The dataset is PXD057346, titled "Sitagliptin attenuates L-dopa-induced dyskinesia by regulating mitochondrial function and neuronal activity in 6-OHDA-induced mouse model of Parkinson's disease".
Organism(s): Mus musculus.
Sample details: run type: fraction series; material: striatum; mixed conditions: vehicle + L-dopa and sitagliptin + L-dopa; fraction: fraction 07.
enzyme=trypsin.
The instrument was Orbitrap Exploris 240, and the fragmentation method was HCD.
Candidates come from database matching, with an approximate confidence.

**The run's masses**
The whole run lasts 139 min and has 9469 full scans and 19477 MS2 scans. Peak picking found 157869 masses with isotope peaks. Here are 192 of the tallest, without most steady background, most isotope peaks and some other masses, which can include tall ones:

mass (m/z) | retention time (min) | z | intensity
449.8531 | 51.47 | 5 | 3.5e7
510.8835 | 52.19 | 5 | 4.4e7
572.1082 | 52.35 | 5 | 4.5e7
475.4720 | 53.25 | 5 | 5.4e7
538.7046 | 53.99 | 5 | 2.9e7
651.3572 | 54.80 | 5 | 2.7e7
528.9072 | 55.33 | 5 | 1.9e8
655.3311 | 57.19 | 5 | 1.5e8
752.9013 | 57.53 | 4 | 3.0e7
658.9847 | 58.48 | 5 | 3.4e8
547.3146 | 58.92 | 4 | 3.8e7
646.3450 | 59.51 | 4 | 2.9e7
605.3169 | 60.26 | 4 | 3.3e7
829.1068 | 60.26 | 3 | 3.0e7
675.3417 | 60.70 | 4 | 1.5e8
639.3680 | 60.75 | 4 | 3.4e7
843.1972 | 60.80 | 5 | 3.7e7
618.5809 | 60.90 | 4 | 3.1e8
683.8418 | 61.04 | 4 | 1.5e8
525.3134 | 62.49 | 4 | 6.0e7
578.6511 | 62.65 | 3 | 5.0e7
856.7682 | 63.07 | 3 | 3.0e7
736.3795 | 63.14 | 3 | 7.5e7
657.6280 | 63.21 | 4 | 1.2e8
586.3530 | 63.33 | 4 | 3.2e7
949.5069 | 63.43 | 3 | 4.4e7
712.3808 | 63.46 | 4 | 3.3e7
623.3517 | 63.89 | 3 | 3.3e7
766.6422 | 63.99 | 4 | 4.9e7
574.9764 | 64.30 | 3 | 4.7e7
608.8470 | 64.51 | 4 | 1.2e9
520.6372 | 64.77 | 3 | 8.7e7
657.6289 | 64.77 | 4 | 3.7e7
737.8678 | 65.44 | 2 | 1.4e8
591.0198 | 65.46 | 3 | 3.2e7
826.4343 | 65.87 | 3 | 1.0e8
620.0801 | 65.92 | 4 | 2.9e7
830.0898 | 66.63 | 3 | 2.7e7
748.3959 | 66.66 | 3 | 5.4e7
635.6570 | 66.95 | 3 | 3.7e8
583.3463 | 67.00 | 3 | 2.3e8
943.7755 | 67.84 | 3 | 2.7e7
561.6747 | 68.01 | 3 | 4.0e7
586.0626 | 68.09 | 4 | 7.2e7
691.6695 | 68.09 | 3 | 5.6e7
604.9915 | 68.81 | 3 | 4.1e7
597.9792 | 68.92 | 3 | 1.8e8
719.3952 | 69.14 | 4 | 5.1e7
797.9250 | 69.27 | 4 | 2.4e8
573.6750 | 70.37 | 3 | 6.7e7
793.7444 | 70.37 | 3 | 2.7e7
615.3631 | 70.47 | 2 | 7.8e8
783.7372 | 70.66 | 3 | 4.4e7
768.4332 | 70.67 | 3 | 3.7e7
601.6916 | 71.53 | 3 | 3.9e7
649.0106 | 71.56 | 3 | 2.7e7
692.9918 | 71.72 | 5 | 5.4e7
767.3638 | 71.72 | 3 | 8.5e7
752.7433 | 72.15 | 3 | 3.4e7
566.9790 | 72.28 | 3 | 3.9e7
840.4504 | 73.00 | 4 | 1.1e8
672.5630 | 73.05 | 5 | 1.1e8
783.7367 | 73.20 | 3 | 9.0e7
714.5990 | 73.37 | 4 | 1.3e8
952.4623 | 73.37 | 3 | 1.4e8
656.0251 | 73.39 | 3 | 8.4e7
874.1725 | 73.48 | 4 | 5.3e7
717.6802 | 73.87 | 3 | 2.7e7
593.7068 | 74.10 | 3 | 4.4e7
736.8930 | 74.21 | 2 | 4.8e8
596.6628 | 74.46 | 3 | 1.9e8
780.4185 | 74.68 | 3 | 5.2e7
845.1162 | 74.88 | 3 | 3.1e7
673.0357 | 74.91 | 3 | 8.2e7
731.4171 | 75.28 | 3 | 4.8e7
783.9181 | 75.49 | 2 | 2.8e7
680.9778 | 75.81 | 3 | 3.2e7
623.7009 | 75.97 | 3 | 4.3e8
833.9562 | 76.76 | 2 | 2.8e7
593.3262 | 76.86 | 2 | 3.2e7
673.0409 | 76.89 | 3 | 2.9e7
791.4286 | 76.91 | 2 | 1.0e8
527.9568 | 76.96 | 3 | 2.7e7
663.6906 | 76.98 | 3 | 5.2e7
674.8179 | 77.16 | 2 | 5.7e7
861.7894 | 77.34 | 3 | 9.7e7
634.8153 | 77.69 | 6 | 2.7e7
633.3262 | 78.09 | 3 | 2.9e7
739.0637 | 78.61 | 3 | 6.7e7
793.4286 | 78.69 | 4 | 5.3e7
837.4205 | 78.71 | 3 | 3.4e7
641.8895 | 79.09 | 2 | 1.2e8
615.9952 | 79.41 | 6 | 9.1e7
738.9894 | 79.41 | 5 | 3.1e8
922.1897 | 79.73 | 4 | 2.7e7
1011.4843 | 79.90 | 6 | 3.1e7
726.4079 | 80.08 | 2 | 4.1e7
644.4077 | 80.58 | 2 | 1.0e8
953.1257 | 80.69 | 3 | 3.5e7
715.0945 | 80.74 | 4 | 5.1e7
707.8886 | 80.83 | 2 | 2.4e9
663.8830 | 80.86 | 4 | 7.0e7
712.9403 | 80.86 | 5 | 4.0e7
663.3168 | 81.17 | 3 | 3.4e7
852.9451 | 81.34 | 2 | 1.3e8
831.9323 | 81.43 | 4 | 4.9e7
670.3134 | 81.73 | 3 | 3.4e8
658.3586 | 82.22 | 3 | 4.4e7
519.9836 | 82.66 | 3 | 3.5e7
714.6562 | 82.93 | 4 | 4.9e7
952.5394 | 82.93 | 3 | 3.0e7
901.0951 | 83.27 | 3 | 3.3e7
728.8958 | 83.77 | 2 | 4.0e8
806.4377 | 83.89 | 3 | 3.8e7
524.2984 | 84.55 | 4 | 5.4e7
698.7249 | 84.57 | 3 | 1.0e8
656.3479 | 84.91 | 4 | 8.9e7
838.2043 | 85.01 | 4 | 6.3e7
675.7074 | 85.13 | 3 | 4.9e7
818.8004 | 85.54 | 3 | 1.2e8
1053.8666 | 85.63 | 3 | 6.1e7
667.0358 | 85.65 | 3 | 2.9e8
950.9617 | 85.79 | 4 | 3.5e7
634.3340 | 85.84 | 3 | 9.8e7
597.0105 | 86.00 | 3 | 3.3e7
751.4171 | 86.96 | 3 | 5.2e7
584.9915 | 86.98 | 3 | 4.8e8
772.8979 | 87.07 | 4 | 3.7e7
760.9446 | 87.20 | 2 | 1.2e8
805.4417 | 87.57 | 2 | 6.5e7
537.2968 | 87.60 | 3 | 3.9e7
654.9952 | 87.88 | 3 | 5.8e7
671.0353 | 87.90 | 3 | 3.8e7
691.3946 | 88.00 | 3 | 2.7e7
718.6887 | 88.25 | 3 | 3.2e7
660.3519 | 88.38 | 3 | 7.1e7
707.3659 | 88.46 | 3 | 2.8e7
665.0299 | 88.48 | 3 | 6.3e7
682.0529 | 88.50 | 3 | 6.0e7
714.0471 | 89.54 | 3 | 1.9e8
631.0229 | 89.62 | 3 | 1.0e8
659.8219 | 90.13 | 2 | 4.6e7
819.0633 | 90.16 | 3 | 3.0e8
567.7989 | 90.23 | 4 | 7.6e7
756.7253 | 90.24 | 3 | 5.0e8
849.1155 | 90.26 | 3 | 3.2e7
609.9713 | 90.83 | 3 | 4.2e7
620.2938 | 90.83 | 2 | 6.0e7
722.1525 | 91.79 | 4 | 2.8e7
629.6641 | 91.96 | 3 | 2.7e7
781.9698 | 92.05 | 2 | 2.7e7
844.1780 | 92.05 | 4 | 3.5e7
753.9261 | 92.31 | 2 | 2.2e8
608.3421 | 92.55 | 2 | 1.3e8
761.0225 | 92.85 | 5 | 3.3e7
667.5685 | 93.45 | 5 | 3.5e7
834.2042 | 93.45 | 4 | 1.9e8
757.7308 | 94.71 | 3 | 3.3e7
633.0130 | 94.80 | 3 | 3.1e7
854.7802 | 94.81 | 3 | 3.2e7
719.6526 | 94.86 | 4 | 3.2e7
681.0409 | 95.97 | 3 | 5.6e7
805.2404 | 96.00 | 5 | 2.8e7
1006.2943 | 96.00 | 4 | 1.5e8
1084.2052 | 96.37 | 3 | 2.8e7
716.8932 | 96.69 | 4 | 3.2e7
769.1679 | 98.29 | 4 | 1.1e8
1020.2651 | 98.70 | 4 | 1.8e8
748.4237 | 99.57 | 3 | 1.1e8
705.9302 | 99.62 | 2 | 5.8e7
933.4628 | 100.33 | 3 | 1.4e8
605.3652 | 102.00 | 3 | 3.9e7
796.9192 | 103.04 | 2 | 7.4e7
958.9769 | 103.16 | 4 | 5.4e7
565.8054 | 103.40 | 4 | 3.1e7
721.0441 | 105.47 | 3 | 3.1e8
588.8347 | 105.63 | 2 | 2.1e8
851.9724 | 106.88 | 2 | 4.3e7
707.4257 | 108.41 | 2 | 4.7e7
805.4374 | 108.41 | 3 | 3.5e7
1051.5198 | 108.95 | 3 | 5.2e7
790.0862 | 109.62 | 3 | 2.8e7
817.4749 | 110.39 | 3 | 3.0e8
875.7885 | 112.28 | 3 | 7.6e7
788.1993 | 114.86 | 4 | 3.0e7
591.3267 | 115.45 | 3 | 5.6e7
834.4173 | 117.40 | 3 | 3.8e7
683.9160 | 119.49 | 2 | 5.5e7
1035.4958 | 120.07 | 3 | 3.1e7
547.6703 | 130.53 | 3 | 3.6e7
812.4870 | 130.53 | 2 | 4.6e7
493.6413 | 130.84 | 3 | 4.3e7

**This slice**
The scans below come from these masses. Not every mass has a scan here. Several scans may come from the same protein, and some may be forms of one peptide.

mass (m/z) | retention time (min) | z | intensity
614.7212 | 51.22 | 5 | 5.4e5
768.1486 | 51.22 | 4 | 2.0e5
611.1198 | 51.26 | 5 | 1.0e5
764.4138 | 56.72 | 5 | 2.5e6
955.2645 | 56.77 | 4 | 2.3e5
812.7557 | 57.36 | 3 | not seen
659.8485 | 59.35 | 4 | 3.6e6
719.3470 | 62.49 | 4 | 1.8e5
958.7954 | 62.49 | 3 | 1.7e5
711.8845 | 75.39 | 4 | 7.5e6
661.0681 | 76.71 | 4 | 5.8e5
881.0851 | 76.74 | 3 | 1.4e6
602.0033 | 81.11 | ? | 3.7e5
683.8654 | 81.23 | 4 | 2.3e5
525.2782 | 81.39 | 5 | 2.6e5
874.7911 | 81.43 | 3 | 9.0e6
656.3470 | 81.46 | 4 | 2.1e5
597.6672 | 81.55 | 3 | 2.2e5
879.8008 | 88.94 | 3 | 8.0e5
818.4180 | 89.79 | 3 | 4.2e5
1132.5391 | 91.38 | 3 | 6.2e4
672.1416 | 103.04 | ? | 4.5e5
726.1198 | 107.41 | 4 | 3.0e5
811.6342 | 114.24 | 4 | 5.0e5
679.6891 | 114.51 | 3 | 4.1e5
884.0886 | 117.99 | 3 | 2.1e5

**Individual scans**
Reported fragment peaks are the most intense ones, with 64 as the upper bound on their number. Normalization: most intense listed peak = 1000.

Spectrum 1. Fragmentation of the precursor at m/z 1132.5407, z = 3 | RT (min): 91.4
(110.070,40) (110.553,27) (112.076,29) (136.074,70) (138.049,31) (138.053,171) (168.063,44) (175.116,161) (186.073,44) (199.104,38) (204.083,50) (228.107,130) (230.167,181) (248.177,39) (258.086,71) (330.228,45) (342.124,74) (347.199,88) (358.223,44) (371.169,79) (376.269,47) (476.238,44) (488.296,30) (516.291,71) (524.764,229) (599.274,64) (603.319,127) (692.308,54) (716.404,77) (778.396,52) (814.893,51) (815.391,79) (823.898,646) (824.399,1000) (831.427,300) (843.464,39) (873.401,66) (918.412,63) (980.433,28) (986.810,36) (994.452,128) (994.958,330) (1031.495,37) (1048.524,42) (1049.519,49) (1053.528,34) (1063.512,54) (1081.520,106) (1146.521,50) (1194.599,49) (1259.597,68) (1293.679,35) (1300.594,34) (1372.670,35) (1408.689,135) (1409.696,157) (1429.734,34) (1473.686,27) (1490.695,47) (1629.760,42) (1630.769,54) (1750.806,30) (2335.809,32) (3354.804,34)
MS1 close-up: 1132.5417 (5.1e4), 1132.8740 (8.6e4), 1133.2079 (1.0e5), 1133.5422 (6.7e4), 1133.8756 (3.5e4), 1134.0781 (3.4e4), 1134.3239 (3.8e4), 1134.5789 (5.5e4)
Peak annotations:
ion	m/z
y_1 +R	175.116
y_3 +AT	347.199
y_4 +E	476.238
y_6 +SE	692.308
y_9 +ISR	1048.524
y_9++	524.764
y_14++	823.898
y_17++ +PED	994.452
b_2 +[+229.1629]-GA	358.223
b_4 +GT	516.291
b_5 +S	603.319
b_6 +L	716.404
b_7 +D	831.427
b_9 +YS	1081.520
b_10 +L	1194.599
b_11 +V	1293.679
b_12 +D	1408.689
y_8-NH3	918.412
y_9-NH3	1031.495
y_10-NH3	1146.521
y_11-NH3	1259.597
y_12-NH3	1372.670
y_14-NH3	1629.760
y_14-H2O++	814.893
y_14-NH3++	815.391
b_9-H2O	1063.512
a_2	330.228
a_4	488.296
a_9	1053.528
int. PC[+57.0215]	258.086
int. DPE	342.124
int. PC[+57.0215]I	371.169
int. PC[+57.0215]ILD	599.274
imm Y	136.074
whole tag	230.167
y_14++ 13C	824.399
y_9 13C	1049.519
b_12 13C	1409.696
y_14-NH3 13C	1630.769
Rank 1: [+229.1629]-GAGTSLDYSLVDPEDPC[+57.0215]ILDISRSEEATR
How sure: 0.99

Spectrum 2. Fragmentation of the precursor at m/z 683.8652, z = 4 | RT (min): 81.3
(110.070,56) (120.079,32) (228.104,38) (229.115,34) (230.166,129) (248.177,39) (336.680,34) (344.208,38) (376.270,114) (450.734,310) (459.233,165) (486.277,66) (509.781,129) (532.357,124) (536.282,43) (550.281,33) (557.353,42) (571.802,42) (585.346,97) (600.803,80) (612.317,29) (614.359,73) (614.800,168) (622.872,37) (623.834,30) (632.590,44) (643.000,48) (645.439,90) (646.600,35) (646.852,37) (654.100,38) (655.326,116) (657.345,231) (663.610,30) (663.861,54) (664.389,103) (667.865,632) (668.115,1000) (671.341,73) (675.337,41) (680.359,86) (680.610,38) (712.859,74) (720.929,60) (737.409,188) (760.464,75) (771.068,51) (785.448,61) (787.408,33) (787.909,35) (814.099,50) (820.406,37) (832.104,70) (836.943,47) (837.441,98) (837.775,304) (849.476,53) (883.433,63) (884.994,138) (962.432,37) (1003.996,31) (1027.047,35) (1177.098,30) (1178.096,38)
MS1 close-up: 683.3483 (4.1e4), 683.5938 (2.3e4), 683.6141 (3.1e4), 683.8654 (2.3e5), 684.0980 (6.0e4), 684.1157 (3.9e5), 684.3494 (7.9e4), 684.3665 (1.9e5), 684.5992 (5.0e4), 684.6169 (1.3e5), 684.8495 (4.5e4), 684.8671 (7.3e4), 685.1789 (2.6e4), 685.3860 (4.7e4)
Peak annotations:
ion	m/z
y_1 +K[+229.1629]	376.270
y_3 +GV	532.357
y_4 +L	645.439
y_5 +D	760.464
y_9++	622.872
b_1 +[+229.1629]-N	344.208
b_2 +D	459.233
b_4++ +GR	336.680
b_6++ +ID	450.734
b_8++ +AQ	550.281
b_9++ +E	614.800
b_10++ +I	671.341
y_9-NH3++	614.359
b_4-NH3	655.326
b_6-NH3	883.433
parent-CH4SO++++	667.865
whole tag	230.166
parent-CH4SO++++ 13C	668.115
Rank 1: [+229.1629]-NDGRIDAQEIM[+15.9949]QSLRDLGVK[+229.1629]
How sure: 0.99

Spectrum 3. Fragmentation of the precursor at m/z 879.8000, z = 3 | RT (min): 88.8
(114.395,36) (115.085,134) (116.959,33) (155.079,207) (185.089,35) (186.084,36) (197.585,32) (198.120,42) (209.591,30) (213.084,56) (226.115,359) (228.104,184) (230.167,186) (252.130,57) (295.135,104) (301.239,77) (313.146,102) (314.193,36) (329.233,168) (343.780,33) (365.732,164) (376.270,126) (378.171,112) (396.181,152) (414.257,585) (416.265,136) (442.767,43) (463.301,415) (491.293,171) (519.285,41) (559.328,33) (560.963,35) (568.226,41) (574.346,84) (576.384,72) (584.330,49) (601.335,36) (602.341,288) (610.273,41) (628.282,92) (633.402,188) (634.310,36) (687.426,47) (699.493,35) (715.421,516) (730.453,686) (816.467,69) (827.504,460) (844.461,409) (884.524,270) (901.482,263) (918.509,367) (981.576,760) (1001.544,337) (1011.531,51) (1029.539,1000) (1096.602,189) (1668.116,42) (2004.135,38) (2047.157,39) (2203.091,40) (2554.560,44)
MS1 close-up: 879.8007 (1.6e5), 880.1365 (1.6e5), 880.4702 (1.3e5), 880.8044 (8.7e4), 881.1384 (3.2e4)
Peak annotations:
ion	m/z
y_1 +K[+229.1629]	376.270
y_2 +S	463.301
y_3 +L	576.384
y_4 +G	633.402
y_5 +P	730.453
y_5++	365.732
y_6 +P	827.504
y_6++	414.257
y_7 +G	884.524
y_7++	442.767
y_8 +P	981.576
y_8++	491.293
y_9 +D	1096.602
b_1 +[+229.1629]-V	329.233
b_2 +S	416.265
b_3 +W	602.341
b_4 +L	715.421
b_5 +E	844.461
b_6 +G	901.482
b_7 +Q	1029.539
b_3-H2O	584.330
b_7-H2O	1011.531
a_1	301.239
a_3	574.346
a_4	687.426
a_5	816.467
a_7	1001.544
int. PG	155.079
int. DP-CO	185.089
int. GQ	186.084
int. QP-CO	198.120
int. DP	213.084
int. QP	226.115
int. PGP	252.130
int. PQS-H2O	295.135
int. PQS	313.146
int. PGPPGL	519.285
int. PQSTVD	628.282
whole tag	230.167
Rank 1: [+229.1629]-VSWLEGQPQSTVDPGPPGLSK[+229.1629]
How sure: 0.99

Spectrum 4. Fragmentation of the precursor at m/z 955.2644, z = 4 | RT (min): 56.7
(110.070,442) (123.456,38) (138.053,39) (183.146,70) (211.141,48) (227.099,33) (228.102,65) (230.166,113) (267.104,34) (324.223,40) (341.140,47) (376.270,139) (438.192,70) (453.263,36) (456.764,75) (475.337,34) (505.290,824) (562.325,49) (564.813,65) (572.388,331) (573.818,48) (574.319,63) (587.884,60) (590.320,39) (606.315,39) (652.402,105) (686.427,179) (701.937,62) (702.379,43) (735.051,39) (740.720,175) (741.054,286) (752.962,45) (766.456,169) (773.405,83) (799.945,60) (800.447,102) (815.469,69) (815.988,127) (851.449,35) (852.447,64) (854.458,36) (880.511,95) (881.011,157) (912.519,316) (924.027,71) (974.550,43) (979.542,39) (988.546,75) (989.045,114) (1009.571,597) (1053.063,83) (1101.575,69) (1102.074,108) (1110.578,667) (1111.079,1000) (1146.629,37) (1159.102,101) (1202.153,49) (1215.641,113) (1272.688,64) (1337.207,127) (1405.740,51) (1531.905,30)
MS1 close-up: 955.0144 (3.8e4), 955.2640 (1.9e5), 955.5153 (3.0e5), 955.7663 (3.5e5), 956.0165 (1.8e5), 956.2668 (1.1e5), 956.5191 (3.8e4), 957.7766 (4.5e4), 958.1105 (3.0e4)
Peak annotations:
ion	m/z
y_1 +K[+229.1629]	376.270
y_2 +V	475.337
y_3 +P	572.388
y_4 +N	686.427
y_5 +E	815.469
y_6 +P	912.519
y_6++	456.764
y_7 +P	1009.571
y_7++	505.290
y_8 +H	1146.629
y_8++	573.818
y_12++	799.945
b_4++	587.884
b_5++ +E	652.402
b_6++ +V	701.937
b_7 +E	1531.905
b_7++	766.456
b_8++ +V	815.988
b_9++ +E	880.511
b_10++ +S	924.027
b_11++ +E	988.546
b_12++ +E	1053.063
b_12+++	702.379
b_13++ +D	1110.578
b_13+++	740.720
b_14++ +P	1159.102
b_15++ +I	1215.641
y_8-H2O++	564.813
b_11-H2O++	979.542
b_13-H2O++	1101.575
b_13-NH3++	1102.074
int. PI-CO	183.146
int. PI	211.141
int. PE	227.099
int. EH	267.104
int. PIL	324.223
int. PEN	341.140
int. PPEN	438.192
int. PILE	453.263
int. PILEH	590.320
imm H	110.070
whole tag	230.166
y_8++ 13C	574.319
b_13+++ 13C	741.054
y_12++ 13C	800.447
b_9++ 13C	881.011
b_11++ 13C	989.045
b_13++ 13C	1111.079
Rank 1: [+229.1629]-K[+229.1629]K[+229.1629]TEEVEVESEEDPILEHPPENPVK[+229.1629]
How sure: 0.99

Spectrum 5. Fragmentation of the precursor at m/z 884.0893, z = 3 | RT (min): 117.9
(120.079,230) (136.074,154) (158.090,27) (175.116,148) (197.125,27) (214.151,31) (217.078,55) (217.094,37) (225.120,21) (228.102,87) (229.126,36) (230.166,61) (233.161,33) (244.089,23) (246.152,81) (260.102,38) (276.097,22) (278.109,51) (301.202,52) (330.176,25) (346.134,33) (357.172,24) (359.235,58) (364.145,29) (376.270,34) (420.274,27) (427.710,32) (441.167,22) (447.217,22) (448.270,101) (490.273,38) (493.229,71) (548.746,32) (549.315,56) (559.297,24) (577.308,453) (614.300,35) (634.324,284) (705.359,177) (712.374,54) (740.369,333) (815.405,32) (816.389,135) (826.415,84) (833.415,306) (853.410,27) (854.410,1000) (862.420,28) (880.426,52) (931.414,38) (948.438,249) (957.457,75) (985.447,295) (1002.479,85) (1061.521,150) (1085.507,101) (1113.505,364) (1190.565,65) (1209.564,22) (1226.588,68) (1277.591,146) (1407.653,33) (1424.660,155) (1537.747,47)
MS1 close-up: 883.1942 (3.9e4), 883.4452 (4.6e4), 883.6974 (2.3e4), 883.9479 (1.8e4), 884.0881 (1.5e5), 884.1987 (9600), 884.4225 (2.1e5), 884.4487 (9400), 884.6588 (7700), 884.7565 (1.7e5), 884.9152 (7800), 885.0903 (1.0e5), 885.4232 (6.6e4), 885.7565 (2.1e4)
Peak annotations:
ion	m/z
y_1 +R	175.116
y_2 +A	246.152
y_3 +L	359.235
y_4 +M	490.273
y_6 +GS	634.324
y_7 +A	705.359
y_8 +Q	833.415
y_9 +D	948.438
y_10 +L	1061.521
y_11 +E	1190.565
y_12 +S	1277.591
y_13 +F	1424.660
y_14 +I	1537.747
b_1 +[+229.1629]-A	301.202
b_2 +F	448.270
b_3 +E	577.308
b_4 +Y	740.369
b_5 +N	854.410
b_6 +M	985.447
b_7 +Q	1113.505
b_8 +I	1226.588
y_1-NH3	158.090
y_2-NH3	229.126
y_8-H2O	815.405
y_8-NH3	816.389
y_9-NH3	931.414
b_3-H2O	559.297
b_8-NH3	1209.564
a_2	420.274
a_3	549.315
a_4	712.374
a_5	826.415
a_6	957.457
a_7	1085.507
int. SE	217.078
int. DQ	244.089
int. MQ	260.102
int. GSM	276.097
int. YN	278.109
int. FSE-H2O	346.134
int. LDQ	357.172
int. FSE	364.145
imm F	120.079
imm Y	136.074
whole tag	230.166
Rank 1: [+229.1629]-AFEYNMQIFSELDQAGSMLAR
How sure: 0.90
Could also be: [+229.1629]-AFEYNMQIFSELDQASGMLAR, 0.05
These differ by one swap of neighbours.

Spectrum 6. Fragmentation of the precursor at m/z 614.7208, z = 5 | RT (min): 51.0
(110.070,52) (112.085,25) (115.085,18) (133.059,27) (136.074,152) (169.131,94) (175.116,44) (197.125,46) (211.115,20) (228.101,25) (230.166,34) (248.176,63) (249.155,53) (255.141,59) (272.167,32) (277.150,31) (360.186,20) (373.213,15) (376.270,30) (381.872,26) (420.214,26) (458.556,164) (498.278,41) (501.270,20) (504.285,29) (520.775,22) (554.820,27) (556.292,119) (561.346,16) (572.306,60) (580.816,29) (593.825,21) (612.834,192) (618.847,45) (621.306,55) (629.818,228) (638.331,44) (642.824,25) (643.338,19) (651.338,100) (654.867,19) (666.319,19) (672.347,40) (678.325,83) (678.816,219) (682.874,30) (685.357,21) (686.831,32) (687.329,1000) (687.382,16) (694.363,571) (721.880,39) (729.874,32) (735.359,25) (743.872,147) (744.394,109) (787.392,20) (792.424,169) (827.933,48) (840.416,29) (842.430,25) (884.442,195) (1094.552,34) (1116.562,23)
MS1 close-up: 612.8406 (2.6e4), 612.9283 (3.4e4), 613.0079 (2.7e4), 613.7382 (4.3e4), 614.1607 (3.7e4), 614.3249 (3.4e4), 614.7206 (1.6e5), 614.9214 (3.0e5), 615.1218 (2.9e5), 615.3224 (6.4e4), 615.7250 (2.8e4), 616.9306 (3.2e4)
Peak annotations:
ion	m/z
y_1 +R	175.116
y_2 +P	272.167
y_3 +T	373.213
y_4 +Q	501.270
y_5 +A	572.306
y_6 +A	643.338
y_8 +GS	787.392
y_9 +P	884.442
y_10++ +R	520.775
y_11++ +A	556.292
y_12++ +L	612.834
y_13++ +Y	694.363
y_15++ +PV	792.424
b_7+++	381.872
b_8++ +D	629.818
b_8+++	420.214
b_9++ +D	687.329
b_9+++	458.556
b_10++ +L	743.872
y_2-NH3	255.141
y_11-NH3	1094.552
y_13-H2O++	685.357
b_8-NH3++	621.306
b_9-H2O++	678.325
b_9-NH3++	678.816
b_10-NH3++	735.359
int. PV-CO	169.131
int. PV	197.125
int. YL-CO	249.155
int. YL	277.150
int. PVY	360.186
int. YLAR	504.285
imm R-NH3	112.085
imm Y	136.074
whole tag	230.166
Rank 1: [+229.1629]-RRAWNTEDDLPVYLARPGSAAQTPR
How sure: 0.99

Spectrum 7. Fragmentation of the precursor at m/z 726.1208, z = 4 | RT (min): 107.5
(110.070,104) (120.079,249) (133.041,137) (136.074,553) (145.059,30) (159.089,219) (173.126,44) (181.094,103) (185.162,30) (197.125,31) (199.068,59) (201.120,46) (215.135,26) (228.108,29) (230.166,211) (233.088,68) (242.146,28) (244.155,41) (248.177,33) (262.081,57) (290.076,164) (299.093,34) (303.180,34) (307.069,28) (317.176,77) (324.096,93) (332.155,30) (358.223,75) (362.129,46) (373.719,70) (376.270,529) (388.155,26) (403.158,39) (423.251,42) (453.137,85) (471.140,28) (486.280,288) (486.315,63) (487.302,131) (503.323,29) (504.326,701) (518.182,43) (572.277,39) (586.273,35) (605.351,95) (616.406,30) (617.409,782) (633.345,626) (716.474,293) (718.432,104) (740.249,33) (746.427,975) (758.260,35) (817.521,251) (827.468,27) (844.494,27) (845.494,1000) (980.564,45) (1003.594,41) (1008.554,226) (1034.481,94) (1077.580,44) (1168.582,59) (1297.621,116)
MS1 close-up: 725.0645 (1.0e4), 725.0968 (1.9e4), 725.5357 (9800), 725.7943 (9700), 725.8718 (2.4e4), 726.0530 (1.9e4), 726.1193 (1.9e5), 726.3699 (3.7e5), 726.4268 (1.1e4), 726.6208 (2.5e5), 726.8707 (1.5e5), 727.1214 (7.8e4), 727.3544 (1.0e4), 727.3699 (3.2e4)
Peak annotations:
ion	m/z
y_1 +K[+229.1629]	376.270
y_2 +Q	504.326
y_3 +L	617.409
y_4 +V	716.474
y_5 +T	817.521
y_6 +W	1003.594
b_1 +[+229.1629]-Q	358.223
b_2 +Q	486.280
b_3 +F	633.345
b_4 +L	746.427
b_5 +V	845.494
b_6 +Y	1008.554
b_7 +C[+57.0215]	1168.582
b_8 +E	1297.621
y_2-H2O	486.315
y_2-NH3	487.302
y_2-NH3++	244.155
a_3	605.351
a_4	718.432
a_6	980.564
int. GS	145.059
int. TV-CO	173.126
int. TV	201.120
int. LQ	242.146
int. C[+57.0215]E-CO	262.081
int. C[+57.0215]E	290.076
int. YC[+57.0215]	324.096
int. C[+57.0215]EI	403.158
int. YC[+57.0215]E	453.137
int. C[+57.0215]EID	518.182
imm F	120.079
imm C(cam)	133.041
imm Y	136.074
imm W	159.089
whole tag	230.166
Rank 1: [+229.1629]-QQFLVYC[+57.0215]EIDGSGNGWTVLQK[+229.1629] as its M+1 isotope
How sure: 0.75
Could also be: [+229.1629]-QQFLVYC[+57.0215]EIDGSGN[+0.9840]GWTVLQK[+229.1629], 0.15
The 1 Da shift has two readings: isotope or deamidation.

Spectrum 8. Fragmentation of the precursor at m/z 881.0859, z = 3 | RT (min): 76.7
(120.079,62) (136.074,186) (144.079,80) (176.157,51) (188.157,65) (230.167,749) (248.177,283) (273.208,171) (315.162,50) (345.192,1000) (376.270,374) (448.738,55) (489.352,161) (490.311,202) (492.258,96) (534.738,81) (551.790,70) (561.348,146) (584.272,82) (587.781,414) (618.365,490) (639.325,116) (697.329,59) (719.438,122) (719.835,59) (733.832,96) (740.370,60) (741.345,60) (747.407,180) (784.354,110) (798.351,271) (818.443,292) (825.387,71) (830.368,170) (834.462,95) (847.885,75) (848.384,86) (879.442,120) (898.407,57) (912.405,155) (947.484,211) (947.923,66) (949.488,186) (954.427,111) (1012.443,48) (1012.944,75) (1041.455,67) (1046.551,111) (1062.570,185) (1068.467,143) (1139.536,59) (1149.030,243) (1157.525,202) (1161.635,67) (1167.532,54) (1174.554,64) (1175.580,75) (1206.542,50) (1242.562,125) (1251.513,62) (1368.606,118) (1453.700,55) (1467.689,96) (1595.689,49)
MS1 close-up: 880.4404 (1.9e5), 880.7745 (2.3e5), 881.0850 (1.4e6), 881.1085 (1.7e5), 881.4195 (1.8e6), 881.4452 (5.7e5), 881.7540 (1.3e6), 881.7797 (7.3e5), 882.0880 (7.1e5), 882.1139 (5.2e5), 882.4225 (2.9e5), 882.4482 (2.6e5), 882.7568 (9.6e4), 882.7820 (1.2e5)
Peak annotations:
ion	m/z
y_1 +K[+229.1629]	376.270
y_2 +N	490.311
y_3 +A	561.348
y_4 +G	618.365
y_5 +E	747.407
y_6 +A	818.443
y_7 +E	947.484
y_8 +V	1046.551
y_11 +YEE	1467.689
y_17++	1149.030
b_1 +[+229.1629]-N[+0.9840]	345.192
b_2 +F	492.258
b_3 +F	639.325
b_4 +T	740.370
b_5++ +R	448.738
b_7 +YD	1174.554
b_7++	587.781
b_9++ +YE	733.832
b_10 +E	1595.689
b_10++	798.351
b_11++ +V	847.885
b_12++ +E	912.405
b_13++ +A	947.923
b_14++ +E	1012.443
b_5-NH3	879.442
b_7-NH3	1157.525
imm F	120.079
imm Y	136.074
whole tag	230.167
b_11++ 13C	848.384
b_14++ 13C	1012.944
Rank 1: [+229.1629]-N[+0.9840]FFTRYDYEEVEAEGANK[+229.1629]
How sure: 0.99

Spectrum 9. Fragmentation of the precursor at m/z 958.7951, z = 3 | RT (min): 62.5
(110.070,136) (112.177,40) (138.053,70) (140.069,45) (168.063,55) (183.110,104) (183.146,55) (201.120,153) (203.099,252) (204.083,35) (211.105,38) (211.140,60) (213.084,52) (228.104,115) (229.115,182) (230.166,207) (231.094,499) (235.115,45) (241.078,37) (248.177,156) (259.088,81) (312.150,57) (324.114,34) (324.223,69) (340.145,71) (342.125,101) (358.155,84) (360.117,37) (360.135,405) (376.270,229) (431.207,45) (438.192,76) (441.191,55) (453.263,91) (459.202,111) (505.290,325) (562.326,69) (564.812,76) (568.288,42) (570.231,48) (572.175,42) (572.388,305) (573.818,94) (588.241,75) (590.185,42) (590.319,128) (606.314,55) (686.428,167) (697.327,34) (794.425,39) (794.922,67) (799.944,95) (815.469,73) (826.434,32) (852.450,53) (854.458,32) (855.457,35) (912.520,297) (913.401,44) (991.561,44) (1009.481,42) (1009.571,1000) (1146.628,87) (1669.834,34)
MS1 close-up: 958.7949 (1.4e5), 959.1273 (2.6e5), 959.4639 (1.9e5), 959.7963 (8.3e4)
Compared with scan 4, the neutral mass is about 943.67 Da lighter. Recurring here: scan 4's y_4, y_5, y_6, y_7, y_7++, y_8, y_8++ and y_12++. Moved by the same mass: that scan's b_7 to 588.241 (b_5 here).
Peak annotations:
ion	m/z
y_1 +K[+229.1629]	376.270
y_3 +PV	572.388
y_4 +N	686.428
y_5 +E	815.469
y_6 +P	912.520
y_7 +P	1009.571
y_7++	505.290
y_8 +H	1146.628
y_8++	573.818
y_12++	799.944
b_2 +TE	231.094
b_3 +E	360.135
b_4 +V	459.202
b_5 +E	588.241
y_7-H2O	991.561
y_8-H2O++	564.812
b_2-H2O	213.084
b_3-H2O	342.125
b_4-H2O	441.191
b_5-H2O	570.231
a_2	203.099
a_4	431.207
int. PI-CO	183.146
int. EV-CO	201.120
int. EV-H2O	211.105
int. PI	211.140
int. EV	229.115
int. HP	235.115
int. EE-H2O	241.078
int. EE	259.088
int. PIL	324.223
int. EEV-H2O	340.145
int. EEV	358.155
int. PPEN	438.192
int. PILE	453.263
int. PILEH	590.319
imm H	110.070
whole tag	230.166
Rank 1: TEEVEVESEEDPILEHPPENPVK[+229.1629]
How sure: 0.99

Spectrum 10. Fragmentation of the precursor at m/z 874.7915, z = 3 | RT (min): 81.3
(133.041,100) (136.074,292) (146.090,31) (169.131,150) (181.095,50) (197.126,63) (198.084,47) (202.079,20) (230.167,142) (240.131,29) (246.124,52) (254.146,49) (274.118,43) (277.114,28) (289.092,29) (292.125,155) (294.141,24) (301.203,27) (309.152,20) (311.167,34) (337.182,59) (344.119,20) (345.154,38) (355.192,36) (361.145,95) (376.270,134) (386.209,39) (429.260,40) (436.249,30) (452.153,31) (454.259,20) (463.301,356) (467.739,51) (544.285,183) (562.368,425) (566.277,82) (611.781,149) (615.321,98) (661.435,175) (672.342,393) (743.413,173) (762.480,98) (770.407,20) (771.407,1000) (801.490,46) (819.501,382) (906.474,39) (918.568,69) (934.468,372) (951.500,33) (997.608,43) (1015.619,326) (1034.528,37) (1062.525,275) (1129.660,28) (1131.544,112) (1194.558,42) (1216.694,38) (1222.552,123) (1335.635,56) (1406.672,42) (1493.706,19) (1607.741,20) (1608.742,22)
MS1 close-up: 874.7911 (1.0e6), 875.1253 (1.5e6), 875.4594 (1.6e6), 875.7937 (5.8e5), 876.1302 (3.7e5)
Peak annotations:
ion	m/z
y_1 +K[+229.1629]	376.270
y_2 +S	463.301
y_3 +V	562.368
y_4 +V	661.435
y_5 +T	762.480
y_6 +G	819.501
y_7 +V	918.568
y_8 +P	1015.619
y_9 +N	1129.660
y_10 +S	1216.694
b_1 +[+229.1629]-A	301.203
b_2 +Q	429.260
b_3 +D	544.285
b_4 +A	615.321
b_5 +G	672.342
b_6 +V	771.407
b_7 +Y	934.468
b_8 +Q	1062.525
b_9 +C[+57.0215]	1222.552
b_10 +L	1335.635
b_11 +A	1406.672
b_12 +S	1493.706
b_13 +N	1607.741
y_6-H2O	801.490
y_8-H2O	997.608
a_6	743.413
a_7	906.474
a_8	1034.528
a_9	1194.558
int. PV-CO	169.131
int. PV	197.126
int. SN	202.079
int. C[+57.0215]L-CO	246.124
int. PVG	254.146
int. C[+57.0215]L	274.118
int. QC[+57.0215]	289.092
int. YQ	292.125
int. NPV	311.167
int. C[+57.0215]LA	345.154
int. PVGT	355.192
int. YQC[+57.0215]	452.153
int. PVGTV	454.259
imm C(cam)	133.041
imm Y	136.074
whole tag	230.167
b_13 13C	1608.742
Rank 1: [+229.1629]-AQDAGVYQC[+57.0215]LASNPVGTVVSK[+229.1629]
How sure: 0.99

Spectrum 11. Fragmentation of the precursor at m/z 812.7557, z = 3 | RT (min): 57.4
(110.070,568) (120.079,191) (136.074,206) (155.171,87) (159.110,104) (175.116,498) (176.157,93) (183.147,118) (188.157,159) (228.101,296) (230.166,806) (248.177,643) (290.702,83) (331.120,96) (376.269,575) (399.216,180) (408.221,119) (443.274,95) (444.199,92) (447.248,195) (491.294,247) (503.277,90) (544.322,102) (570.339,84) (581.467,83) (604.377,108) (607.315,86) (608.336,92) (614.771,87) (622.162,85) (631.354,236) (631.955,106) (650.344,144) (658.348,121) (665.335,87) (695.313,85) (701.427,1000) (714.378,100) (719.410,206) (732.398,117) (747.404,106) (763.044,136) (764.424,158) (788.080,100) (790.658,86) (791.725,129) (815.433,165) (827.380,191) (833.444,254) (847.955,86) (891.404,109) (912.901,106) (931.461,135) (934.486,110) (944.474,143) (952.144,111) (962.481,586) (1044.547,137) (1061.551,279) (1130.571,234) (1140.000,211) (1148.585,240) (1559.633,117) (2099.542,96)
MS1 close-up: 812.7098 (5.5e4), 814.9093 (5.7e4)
Peak annotations:
ion	m/z
y_1 +K[+229.1629]	376.269
y_2 +D	491.294
y_3 +L	604.377
y_4 +P	701.427
y_17+++	665.335
b_2 +[+229.1629]-NV	443.274
b_3 +T	544.322
b_4 +S	631.354
b_5 +T	732.398
b_6 +T	833.444
b_7 +E	962.481
b_8 +V	1061.551
b_9 +S	1148.585
b_6-H2O	815.433
b_7-H2O	944.474
b_9-H2O	1130.571
a_7	934.486
whole tag	230.166
Rank 1: [+229.1629]-NVTSTTEVSVQSGSEPLDK[+229.1629]
How sure: 0.99

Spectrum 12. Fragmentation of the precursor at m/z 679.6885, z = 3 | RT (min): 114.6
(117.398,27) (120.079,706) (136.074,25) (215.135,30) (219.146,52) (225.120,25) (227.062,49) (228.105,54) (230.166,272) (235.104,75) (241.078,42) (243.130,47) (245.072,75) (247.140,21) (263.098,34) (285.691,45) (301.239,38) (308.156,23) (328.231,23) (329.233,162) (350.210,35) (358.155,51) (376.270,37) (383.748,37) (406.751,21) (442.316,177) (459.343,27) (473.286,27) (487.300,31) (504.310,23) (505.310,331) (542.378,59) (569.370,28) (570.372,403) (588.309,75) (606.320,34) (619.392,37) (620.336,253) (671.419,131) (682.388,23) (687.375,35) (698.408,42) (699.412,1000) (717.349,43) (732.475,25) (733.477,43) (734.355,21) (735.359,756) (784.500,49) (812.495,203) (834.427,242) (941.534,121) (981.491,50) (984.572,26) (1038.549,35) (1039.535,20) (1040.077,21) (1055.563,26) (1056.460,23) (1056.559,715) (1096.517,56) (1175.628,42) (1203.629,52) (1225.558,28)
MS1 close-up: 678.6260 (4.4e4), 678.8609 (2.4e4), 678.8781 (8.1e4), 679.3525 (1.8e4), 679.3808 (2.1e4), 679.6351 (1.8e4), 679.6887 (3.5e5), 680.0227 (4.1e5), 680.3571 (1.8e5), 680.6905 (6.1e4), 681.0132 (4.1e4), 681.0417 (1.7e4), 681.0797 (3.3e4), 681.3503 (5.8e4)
Peak annotations:
ion	m/z
y_2 +K[+229.1629]E	505.310
y_3 +D	620.336
y_4 +D	735.359
y_5 +V	834.427
y_6 +F	981.491
y_7 +D	1096.517
y_8 +E	1225.558
b_1 +[+229.1629]-V	329.233
b_2 +L	442.316
b_3 +Q	570.372
b_4 +E	699.412
b_5 +L	812.495
b_6 +E	941.534
b_7 +D	1056.559
b_8 +F	1203.629
y_2-H2O	487.300
y_4-H2O	717.349
b_4-NH3	682.388
b_7-H2O	1038.549
b_7-NH3	1039.535
a_1	301.239
a_3	542.378
a_4	671.419
a_5	784.500
a_8	1175.628
int. EL-CO	215.135
int. FV-CO	219.146
int. EL-H2O	225.120
int. ED-H2O	227.062
int. DF-CO	235.104
int. EL	243.130
int. ED	245.072
int. FV	247.140
int. DF	263.098
int. LED	358.155
int. DK[+229.1629]	473.286
int. DDK[+229.1629]	588.309
int. VDDK[+229.1629]	687.375
imm F	120.079
whole tag	230.166
Rank 1: [+229.1629]-VLQELEDFVDDK[+229.1629]E
How sure: 0.99

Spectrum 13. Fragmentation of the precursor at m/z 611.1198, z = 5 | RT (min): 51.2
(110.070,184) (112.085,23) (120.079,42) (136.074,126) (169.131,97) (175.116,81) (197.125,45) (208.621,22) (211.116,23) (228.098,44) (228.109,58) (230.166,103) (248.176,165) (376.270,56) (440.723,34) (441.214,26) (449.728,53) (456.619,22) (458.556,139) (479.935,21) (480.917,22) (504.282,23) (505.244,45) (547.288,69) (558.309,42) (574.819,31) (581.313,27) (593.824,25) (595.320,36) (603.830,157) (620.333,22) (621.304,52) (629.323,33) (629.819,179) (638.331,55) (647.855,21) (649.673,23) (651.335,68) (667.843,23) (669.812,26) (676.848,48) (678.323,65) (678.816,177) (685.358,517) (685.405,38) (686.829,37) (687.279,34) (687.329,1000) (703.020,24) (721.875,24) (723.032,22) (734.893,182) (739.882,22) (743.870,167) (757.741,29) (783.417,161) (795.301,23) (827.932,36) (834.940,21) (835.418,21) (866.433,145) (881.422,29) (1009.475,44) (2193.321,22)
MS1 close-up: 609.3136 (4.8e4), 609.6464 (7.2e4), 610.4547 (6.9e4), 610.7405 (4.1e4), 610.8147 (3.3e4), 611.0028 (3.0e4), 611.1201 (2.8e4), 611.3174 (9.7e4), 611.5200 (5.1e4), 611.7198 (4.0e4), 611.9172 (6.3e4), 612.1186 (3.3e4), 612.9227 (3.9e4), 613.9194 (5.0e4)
Peak annotations:
ion	m/z
y_1 +R	175.116
y_9	866.433
y_11++ +AR	547.288
y_12++ +L	603.830
y_13++ +Y	685.358
y_14++ +V	734.893
y_15++ +P	783.417
b_8++	629.819
b_9++ +D	687.329
b_9+++	458.556
b_10++ +L	743.870
y_12-NH3++	595.320
y_13-NH3++	676.848
b_8-NH3++	621.304
b_9-H2O++	678.323
b_9-NH3++	678.816
int. PV-CO	169.131
int. PV	197.125
int. YLAR	504.282
imm R-NH3	112.085
imm Y	136.074
whole tag	230.166
Rank 1: [+229.1629]-RRAWNTEDDLPVYLARPGS[-18.0106]AAQTPR
How sure: 0.20
Could also be: [+229.1629]-RRAWNTEDDLPVYLARPGSAAQT[-18.0106]PR, 0.20
The peaks do not settle the modification site.

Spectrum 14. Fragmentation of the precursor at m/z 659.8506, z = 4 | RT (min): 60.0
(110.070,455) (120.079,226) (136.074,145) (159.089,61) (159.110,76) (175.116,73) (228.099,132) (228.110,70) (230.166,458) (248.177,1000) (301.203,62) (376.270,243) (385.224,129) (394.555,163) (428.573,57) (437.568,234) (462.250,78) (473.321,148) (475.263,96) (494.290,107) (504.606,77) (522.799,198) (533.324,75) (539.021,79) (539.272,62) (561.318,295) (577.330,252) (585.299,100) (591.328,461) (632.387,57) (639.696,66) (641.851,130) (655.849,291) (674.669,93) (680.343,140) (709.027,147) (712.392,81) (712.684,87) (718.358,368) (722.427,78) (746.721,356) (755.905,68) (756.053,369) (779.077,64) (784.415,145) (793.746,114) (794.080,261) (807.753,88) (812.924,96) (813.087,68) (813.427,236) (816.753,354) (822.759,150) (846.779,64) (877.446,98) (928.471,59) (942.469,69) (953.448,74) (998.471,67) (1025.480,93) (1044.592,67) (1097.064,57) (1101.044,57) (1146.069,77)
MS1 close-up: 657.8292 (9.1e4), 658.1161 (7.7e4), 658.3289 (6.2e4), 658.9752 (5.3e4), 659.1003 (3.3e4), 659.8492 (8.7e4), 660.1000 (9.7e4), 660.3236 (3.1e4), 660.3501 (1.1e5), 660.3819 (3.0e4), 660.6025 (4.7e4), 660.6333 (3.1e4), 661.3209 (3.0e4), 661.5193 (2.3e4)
Peak annotations: no ion series assigned
Rank 1: not identified

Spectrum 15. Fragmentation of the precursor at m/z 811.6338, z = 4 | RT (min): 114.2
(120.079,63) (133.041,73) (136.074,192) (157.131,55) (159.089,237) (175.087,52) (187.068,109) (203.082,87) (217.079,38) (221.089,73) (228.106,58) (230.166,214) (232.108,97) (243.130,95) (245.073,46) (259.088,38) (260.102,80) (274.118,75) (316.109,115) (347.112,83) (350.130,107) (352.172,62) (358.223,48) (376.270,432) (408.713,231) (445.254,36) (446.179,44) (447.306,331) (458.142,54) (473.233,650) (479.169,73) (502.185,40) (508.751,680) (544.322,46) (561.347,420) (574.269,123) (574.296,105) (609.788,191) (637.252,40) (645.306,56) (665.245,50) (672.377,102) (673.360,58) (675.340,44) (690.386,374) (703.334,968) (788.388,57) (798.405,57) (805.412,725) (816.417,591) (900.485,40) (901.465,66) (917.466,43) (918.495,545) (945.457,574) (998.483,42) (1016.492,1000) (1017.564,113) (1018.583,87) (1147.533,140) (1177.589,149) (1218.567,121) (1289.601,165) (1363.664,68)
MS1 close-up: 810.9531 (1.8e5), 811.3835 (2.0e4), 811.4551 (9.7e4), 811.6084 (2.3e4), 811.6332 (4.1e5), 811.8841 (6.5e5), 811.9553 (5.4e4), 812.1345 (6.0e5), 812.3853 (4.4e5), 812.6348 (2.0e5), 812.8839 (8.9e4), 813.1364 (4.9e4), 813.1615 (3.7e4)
Peak annotations:
ion	m/z
y_1 +K[+229.1629]	376.270
y_2 +A	447.306
y_3 +N	561.347
y_4 +E	690.386
y_5 +D	805.412
y_6 +I	918.495
y_7 +V	1017.564
y_8 +C[+57.0215]	1177.589
y_9 +W	1363.664
b_1 +[+229.1629]-Q	358.223
b_2 +S	445.254
b_3 +E	574.296
b_4 +E	703.334
b_5 +I	816.417
b_6 +E	945.457
b_7 +A	1016.492
b_8 +M	1147.533
b_9 +A	1218.567
b_10 +A	1289.601
y_3-NH3	544.322
y_4-H2O	672.377
y_4-NH3	673.360
y_5-NH3	788.388
y_6-H2O	900.485
y_6-NH3	901.465
b_5-H2O	798.405
b_7-H2O	998.483
a_4	675.340
a_6	917.466
int. AM-CO	175.087
int. GE	187.068
int. AM	203.082
int. SE	217.079
int. YG	221.089
int. C[+57.0215]V-CO	232.108
int. EI	243.130
int. DE	245.073
int. EE	259.088
int. C[+57.0215]V	260.102
int. AMA	274.118
int. GEE	316.109
int. WC[+57.0215]	347.112
int. YGE	350.130
int. WC[+57.0215]V	446.179
int. YGEE	479.169
int. GEEW	502.185
imm C(cam)	133.041
imm Y	136.074
imm W	159.089
whole tag	230.166
Rank 1: [+229.1629]-QSEEIEAMAAIYGEEWC[+57.0215]VIDENAK[+229.1629]
How sure: 0.99

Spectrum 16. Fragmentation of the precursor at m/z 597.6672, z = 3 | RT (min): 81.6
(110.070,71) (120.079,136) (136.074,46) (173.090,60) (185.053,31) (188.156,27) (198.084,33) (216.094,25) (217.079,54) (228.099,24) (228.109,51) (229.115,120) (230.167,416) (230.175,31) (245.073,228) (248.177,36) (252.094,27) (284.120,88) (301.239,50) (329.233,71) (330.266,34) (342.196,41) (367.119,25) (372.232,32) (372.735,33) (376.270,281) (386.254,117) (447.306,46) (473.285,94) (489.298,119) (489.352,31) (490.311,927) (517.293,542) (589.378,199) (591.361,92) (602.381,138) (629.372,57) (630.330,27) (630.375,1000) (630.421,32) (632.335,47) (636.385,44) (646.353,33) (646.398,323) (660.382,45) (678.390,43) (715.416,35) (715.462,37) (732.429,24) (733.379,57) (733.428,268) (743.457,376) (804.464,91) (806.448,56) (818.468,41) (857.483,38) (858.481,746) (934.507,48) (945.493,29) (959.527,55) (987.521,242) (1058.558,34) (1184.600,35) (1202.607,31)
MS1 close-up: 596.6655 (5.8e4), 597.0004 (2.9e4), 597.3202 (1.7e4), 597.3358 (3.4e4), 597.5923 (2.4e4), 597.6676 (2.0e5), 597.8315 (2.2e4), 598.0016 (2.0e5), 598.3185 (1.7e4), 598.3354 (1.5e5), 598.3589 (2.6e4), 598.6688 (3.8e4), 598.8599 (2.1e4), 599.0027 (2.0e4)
Peak annotations:
ion	m/z
y_1 +K[+229.1629]	376.270
y_2 +N	490.311
y_3 +V	589.378
y_4 +G	646.398
y_5 +S	733.428
y_6 +A	804.464
b_1 +[+229.1629]-V	329.233
b_2 +G	386.254
b_3 +M	517.293
b_4 +L	630.375
b_5 +L	743.457
b_6 +D	858.481
b_7 +E	987.521
b_8 +A	1058.558
b_10 +SG	1202.607
y_2-NH3	473.285
y_4-NH3	629.372
y_5-H2O	715.416
b_10-H2O	1184.600
a_1	301.239
a_3	489.298
a_4	602.381
a_5	715.462
a_7	959.527
int. ASG-H2O	198.084
int. ASG	216.094
int. DE-CO	217.079
int. LD	229.115
int. DE	245.073
int. LLD	342.196
whole tag	230.167
Rank 1: [+229.1629]-VGMLLDEASGVNK[+229.1629]
How sure: 0.99

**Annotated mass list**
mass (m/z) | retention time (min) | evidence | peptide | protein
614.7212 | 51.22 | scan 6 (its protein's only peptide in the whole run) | [+229.1629]-RRAWNTEDDLPVYLARPGSAAQTPR | Crmp1 (rests on one peptide)
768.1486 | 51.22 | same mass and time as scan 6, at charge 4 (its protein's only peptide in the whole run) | [+229.1629]-RRAWNTEDDLPVYLARPGSAAQTPR | Crmp1 (rests on one peptide)
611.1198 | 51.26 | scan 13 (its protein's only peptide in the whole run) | [+229.1629]-RRAWNTEDDLPVYLARPGS[-18.0106]AAQTPR (only a guess) | Crmp1, if the peptide is right (rests on one peptide)
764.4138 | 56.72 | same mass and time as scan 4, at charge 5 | [+229.1629]-K[+229.1629]K[+229.1629]TEEVEVESEEDPILEHPPENPVK[+229.1629] | Impact
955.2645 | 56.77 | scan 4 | [+229.1629]-K[+229.1629]K[+229.1629]TEEVEVESEEDPILEHPPENPVK[+229.1629] | Impact
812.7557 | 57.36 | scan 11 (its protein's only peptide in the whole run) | [+229.1629]-NVTSTTEVSVQSGSEPLDK[+229.1629] | Wnk3 (rests on one peptide)
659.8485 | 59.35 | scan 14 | unknown | -
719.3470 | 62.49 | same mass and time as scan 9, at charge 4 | TEEVEVESEEDPILEHPPENPVK[+229.1629] | Impact
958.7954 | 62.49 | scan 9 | TEEVEVESEEDPILEHPPENPVK[+229.1629] | Impact
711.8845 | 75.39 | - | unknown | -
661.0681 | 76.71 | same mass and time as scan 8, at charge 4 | [+229.1629]-N[+0.9840]FFTRYDYEEVEAEGANK[+229.1629] | Pgm1
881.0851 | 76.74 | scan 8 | [+229.1629]-N[+0.9840]FFTRYDYEEVEAEGANK[+229.1629] | Pgm1
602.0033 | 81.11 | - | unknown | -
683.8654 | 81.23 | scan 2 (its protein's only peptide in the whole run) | [+229.1629]-NDGRIDAQEIM[+15.9949]QSLRDLGVK[+229.1629] | Slc25a25 (rests on one peptide)
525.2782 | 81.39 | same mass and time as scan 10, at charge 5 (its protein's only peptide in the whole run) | [+229.1629]-AQDAGVYQC[+57.0215]LASNPVGTVVSK[+229.1629] | Cntn2 (rests on one peptide)
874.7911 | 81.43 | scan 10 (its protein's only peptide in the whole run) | [+229.1629]-AQDAGVYQC[+57.0215]LASNPVGTVVSK[+229.1629] | Cntn2 (rests on one peptide)
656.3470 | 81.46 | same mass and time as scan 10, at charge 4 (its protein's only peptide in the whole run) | [+229.1629]-AQDAGVYQC[+57.0215]LASNPVGTVVSK[+229.1629] | Cntn2 (rests on one peptide)
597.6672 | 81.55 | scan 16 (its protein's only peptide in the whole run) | [+229.1629]-VGMLLDEASGVNK[+229.1629] | Exosc10 (rests on one peptide)
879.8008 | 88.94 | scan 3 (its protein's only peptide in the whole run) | [+229.1629]-VSWLEGQPQSTVDPGPPGLSK[+229.1629] | Dnajc17 (rests on one peptide)
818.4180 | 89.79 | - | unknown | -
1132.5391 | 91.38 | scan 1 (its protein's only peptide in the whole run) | [+229.1629]-GAGTSLDYSLVDPEDPC[+57.0215]ILDISRSEEATR | Klhdc7a (rests on one peptide)
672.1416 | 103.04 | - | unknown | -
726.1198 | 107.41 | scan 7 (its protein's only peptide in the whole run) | [+229.1629]-QQFLVYC[+57.0215]EIDGSGNGWTVLQK[+229.1629] as its M+1 isotope (uncertain) | Fgg (rests on one peptide)
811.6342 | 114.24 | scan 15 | [+229.1629]-QSEEIEAMAAIYGEEWC[+57.0215]VIDENAK[+229.1629] | Impact
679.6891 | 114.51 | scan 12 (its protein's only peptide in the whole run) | [+229.1629]-VLQELEDFVDDK[+229.1629]E | Lratd1 (rests on one peptide)
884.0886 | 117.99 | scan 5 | [+229.1629]-AFEYNMQIFSELDQAGSMLAR | Hmox2

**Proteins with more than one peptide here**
- Scans 4, 9 and 15: 3 peptides of Protein IMPACT (Impact, O55091). These scans cover residues 12-35 and 128-152 of its 318 residues.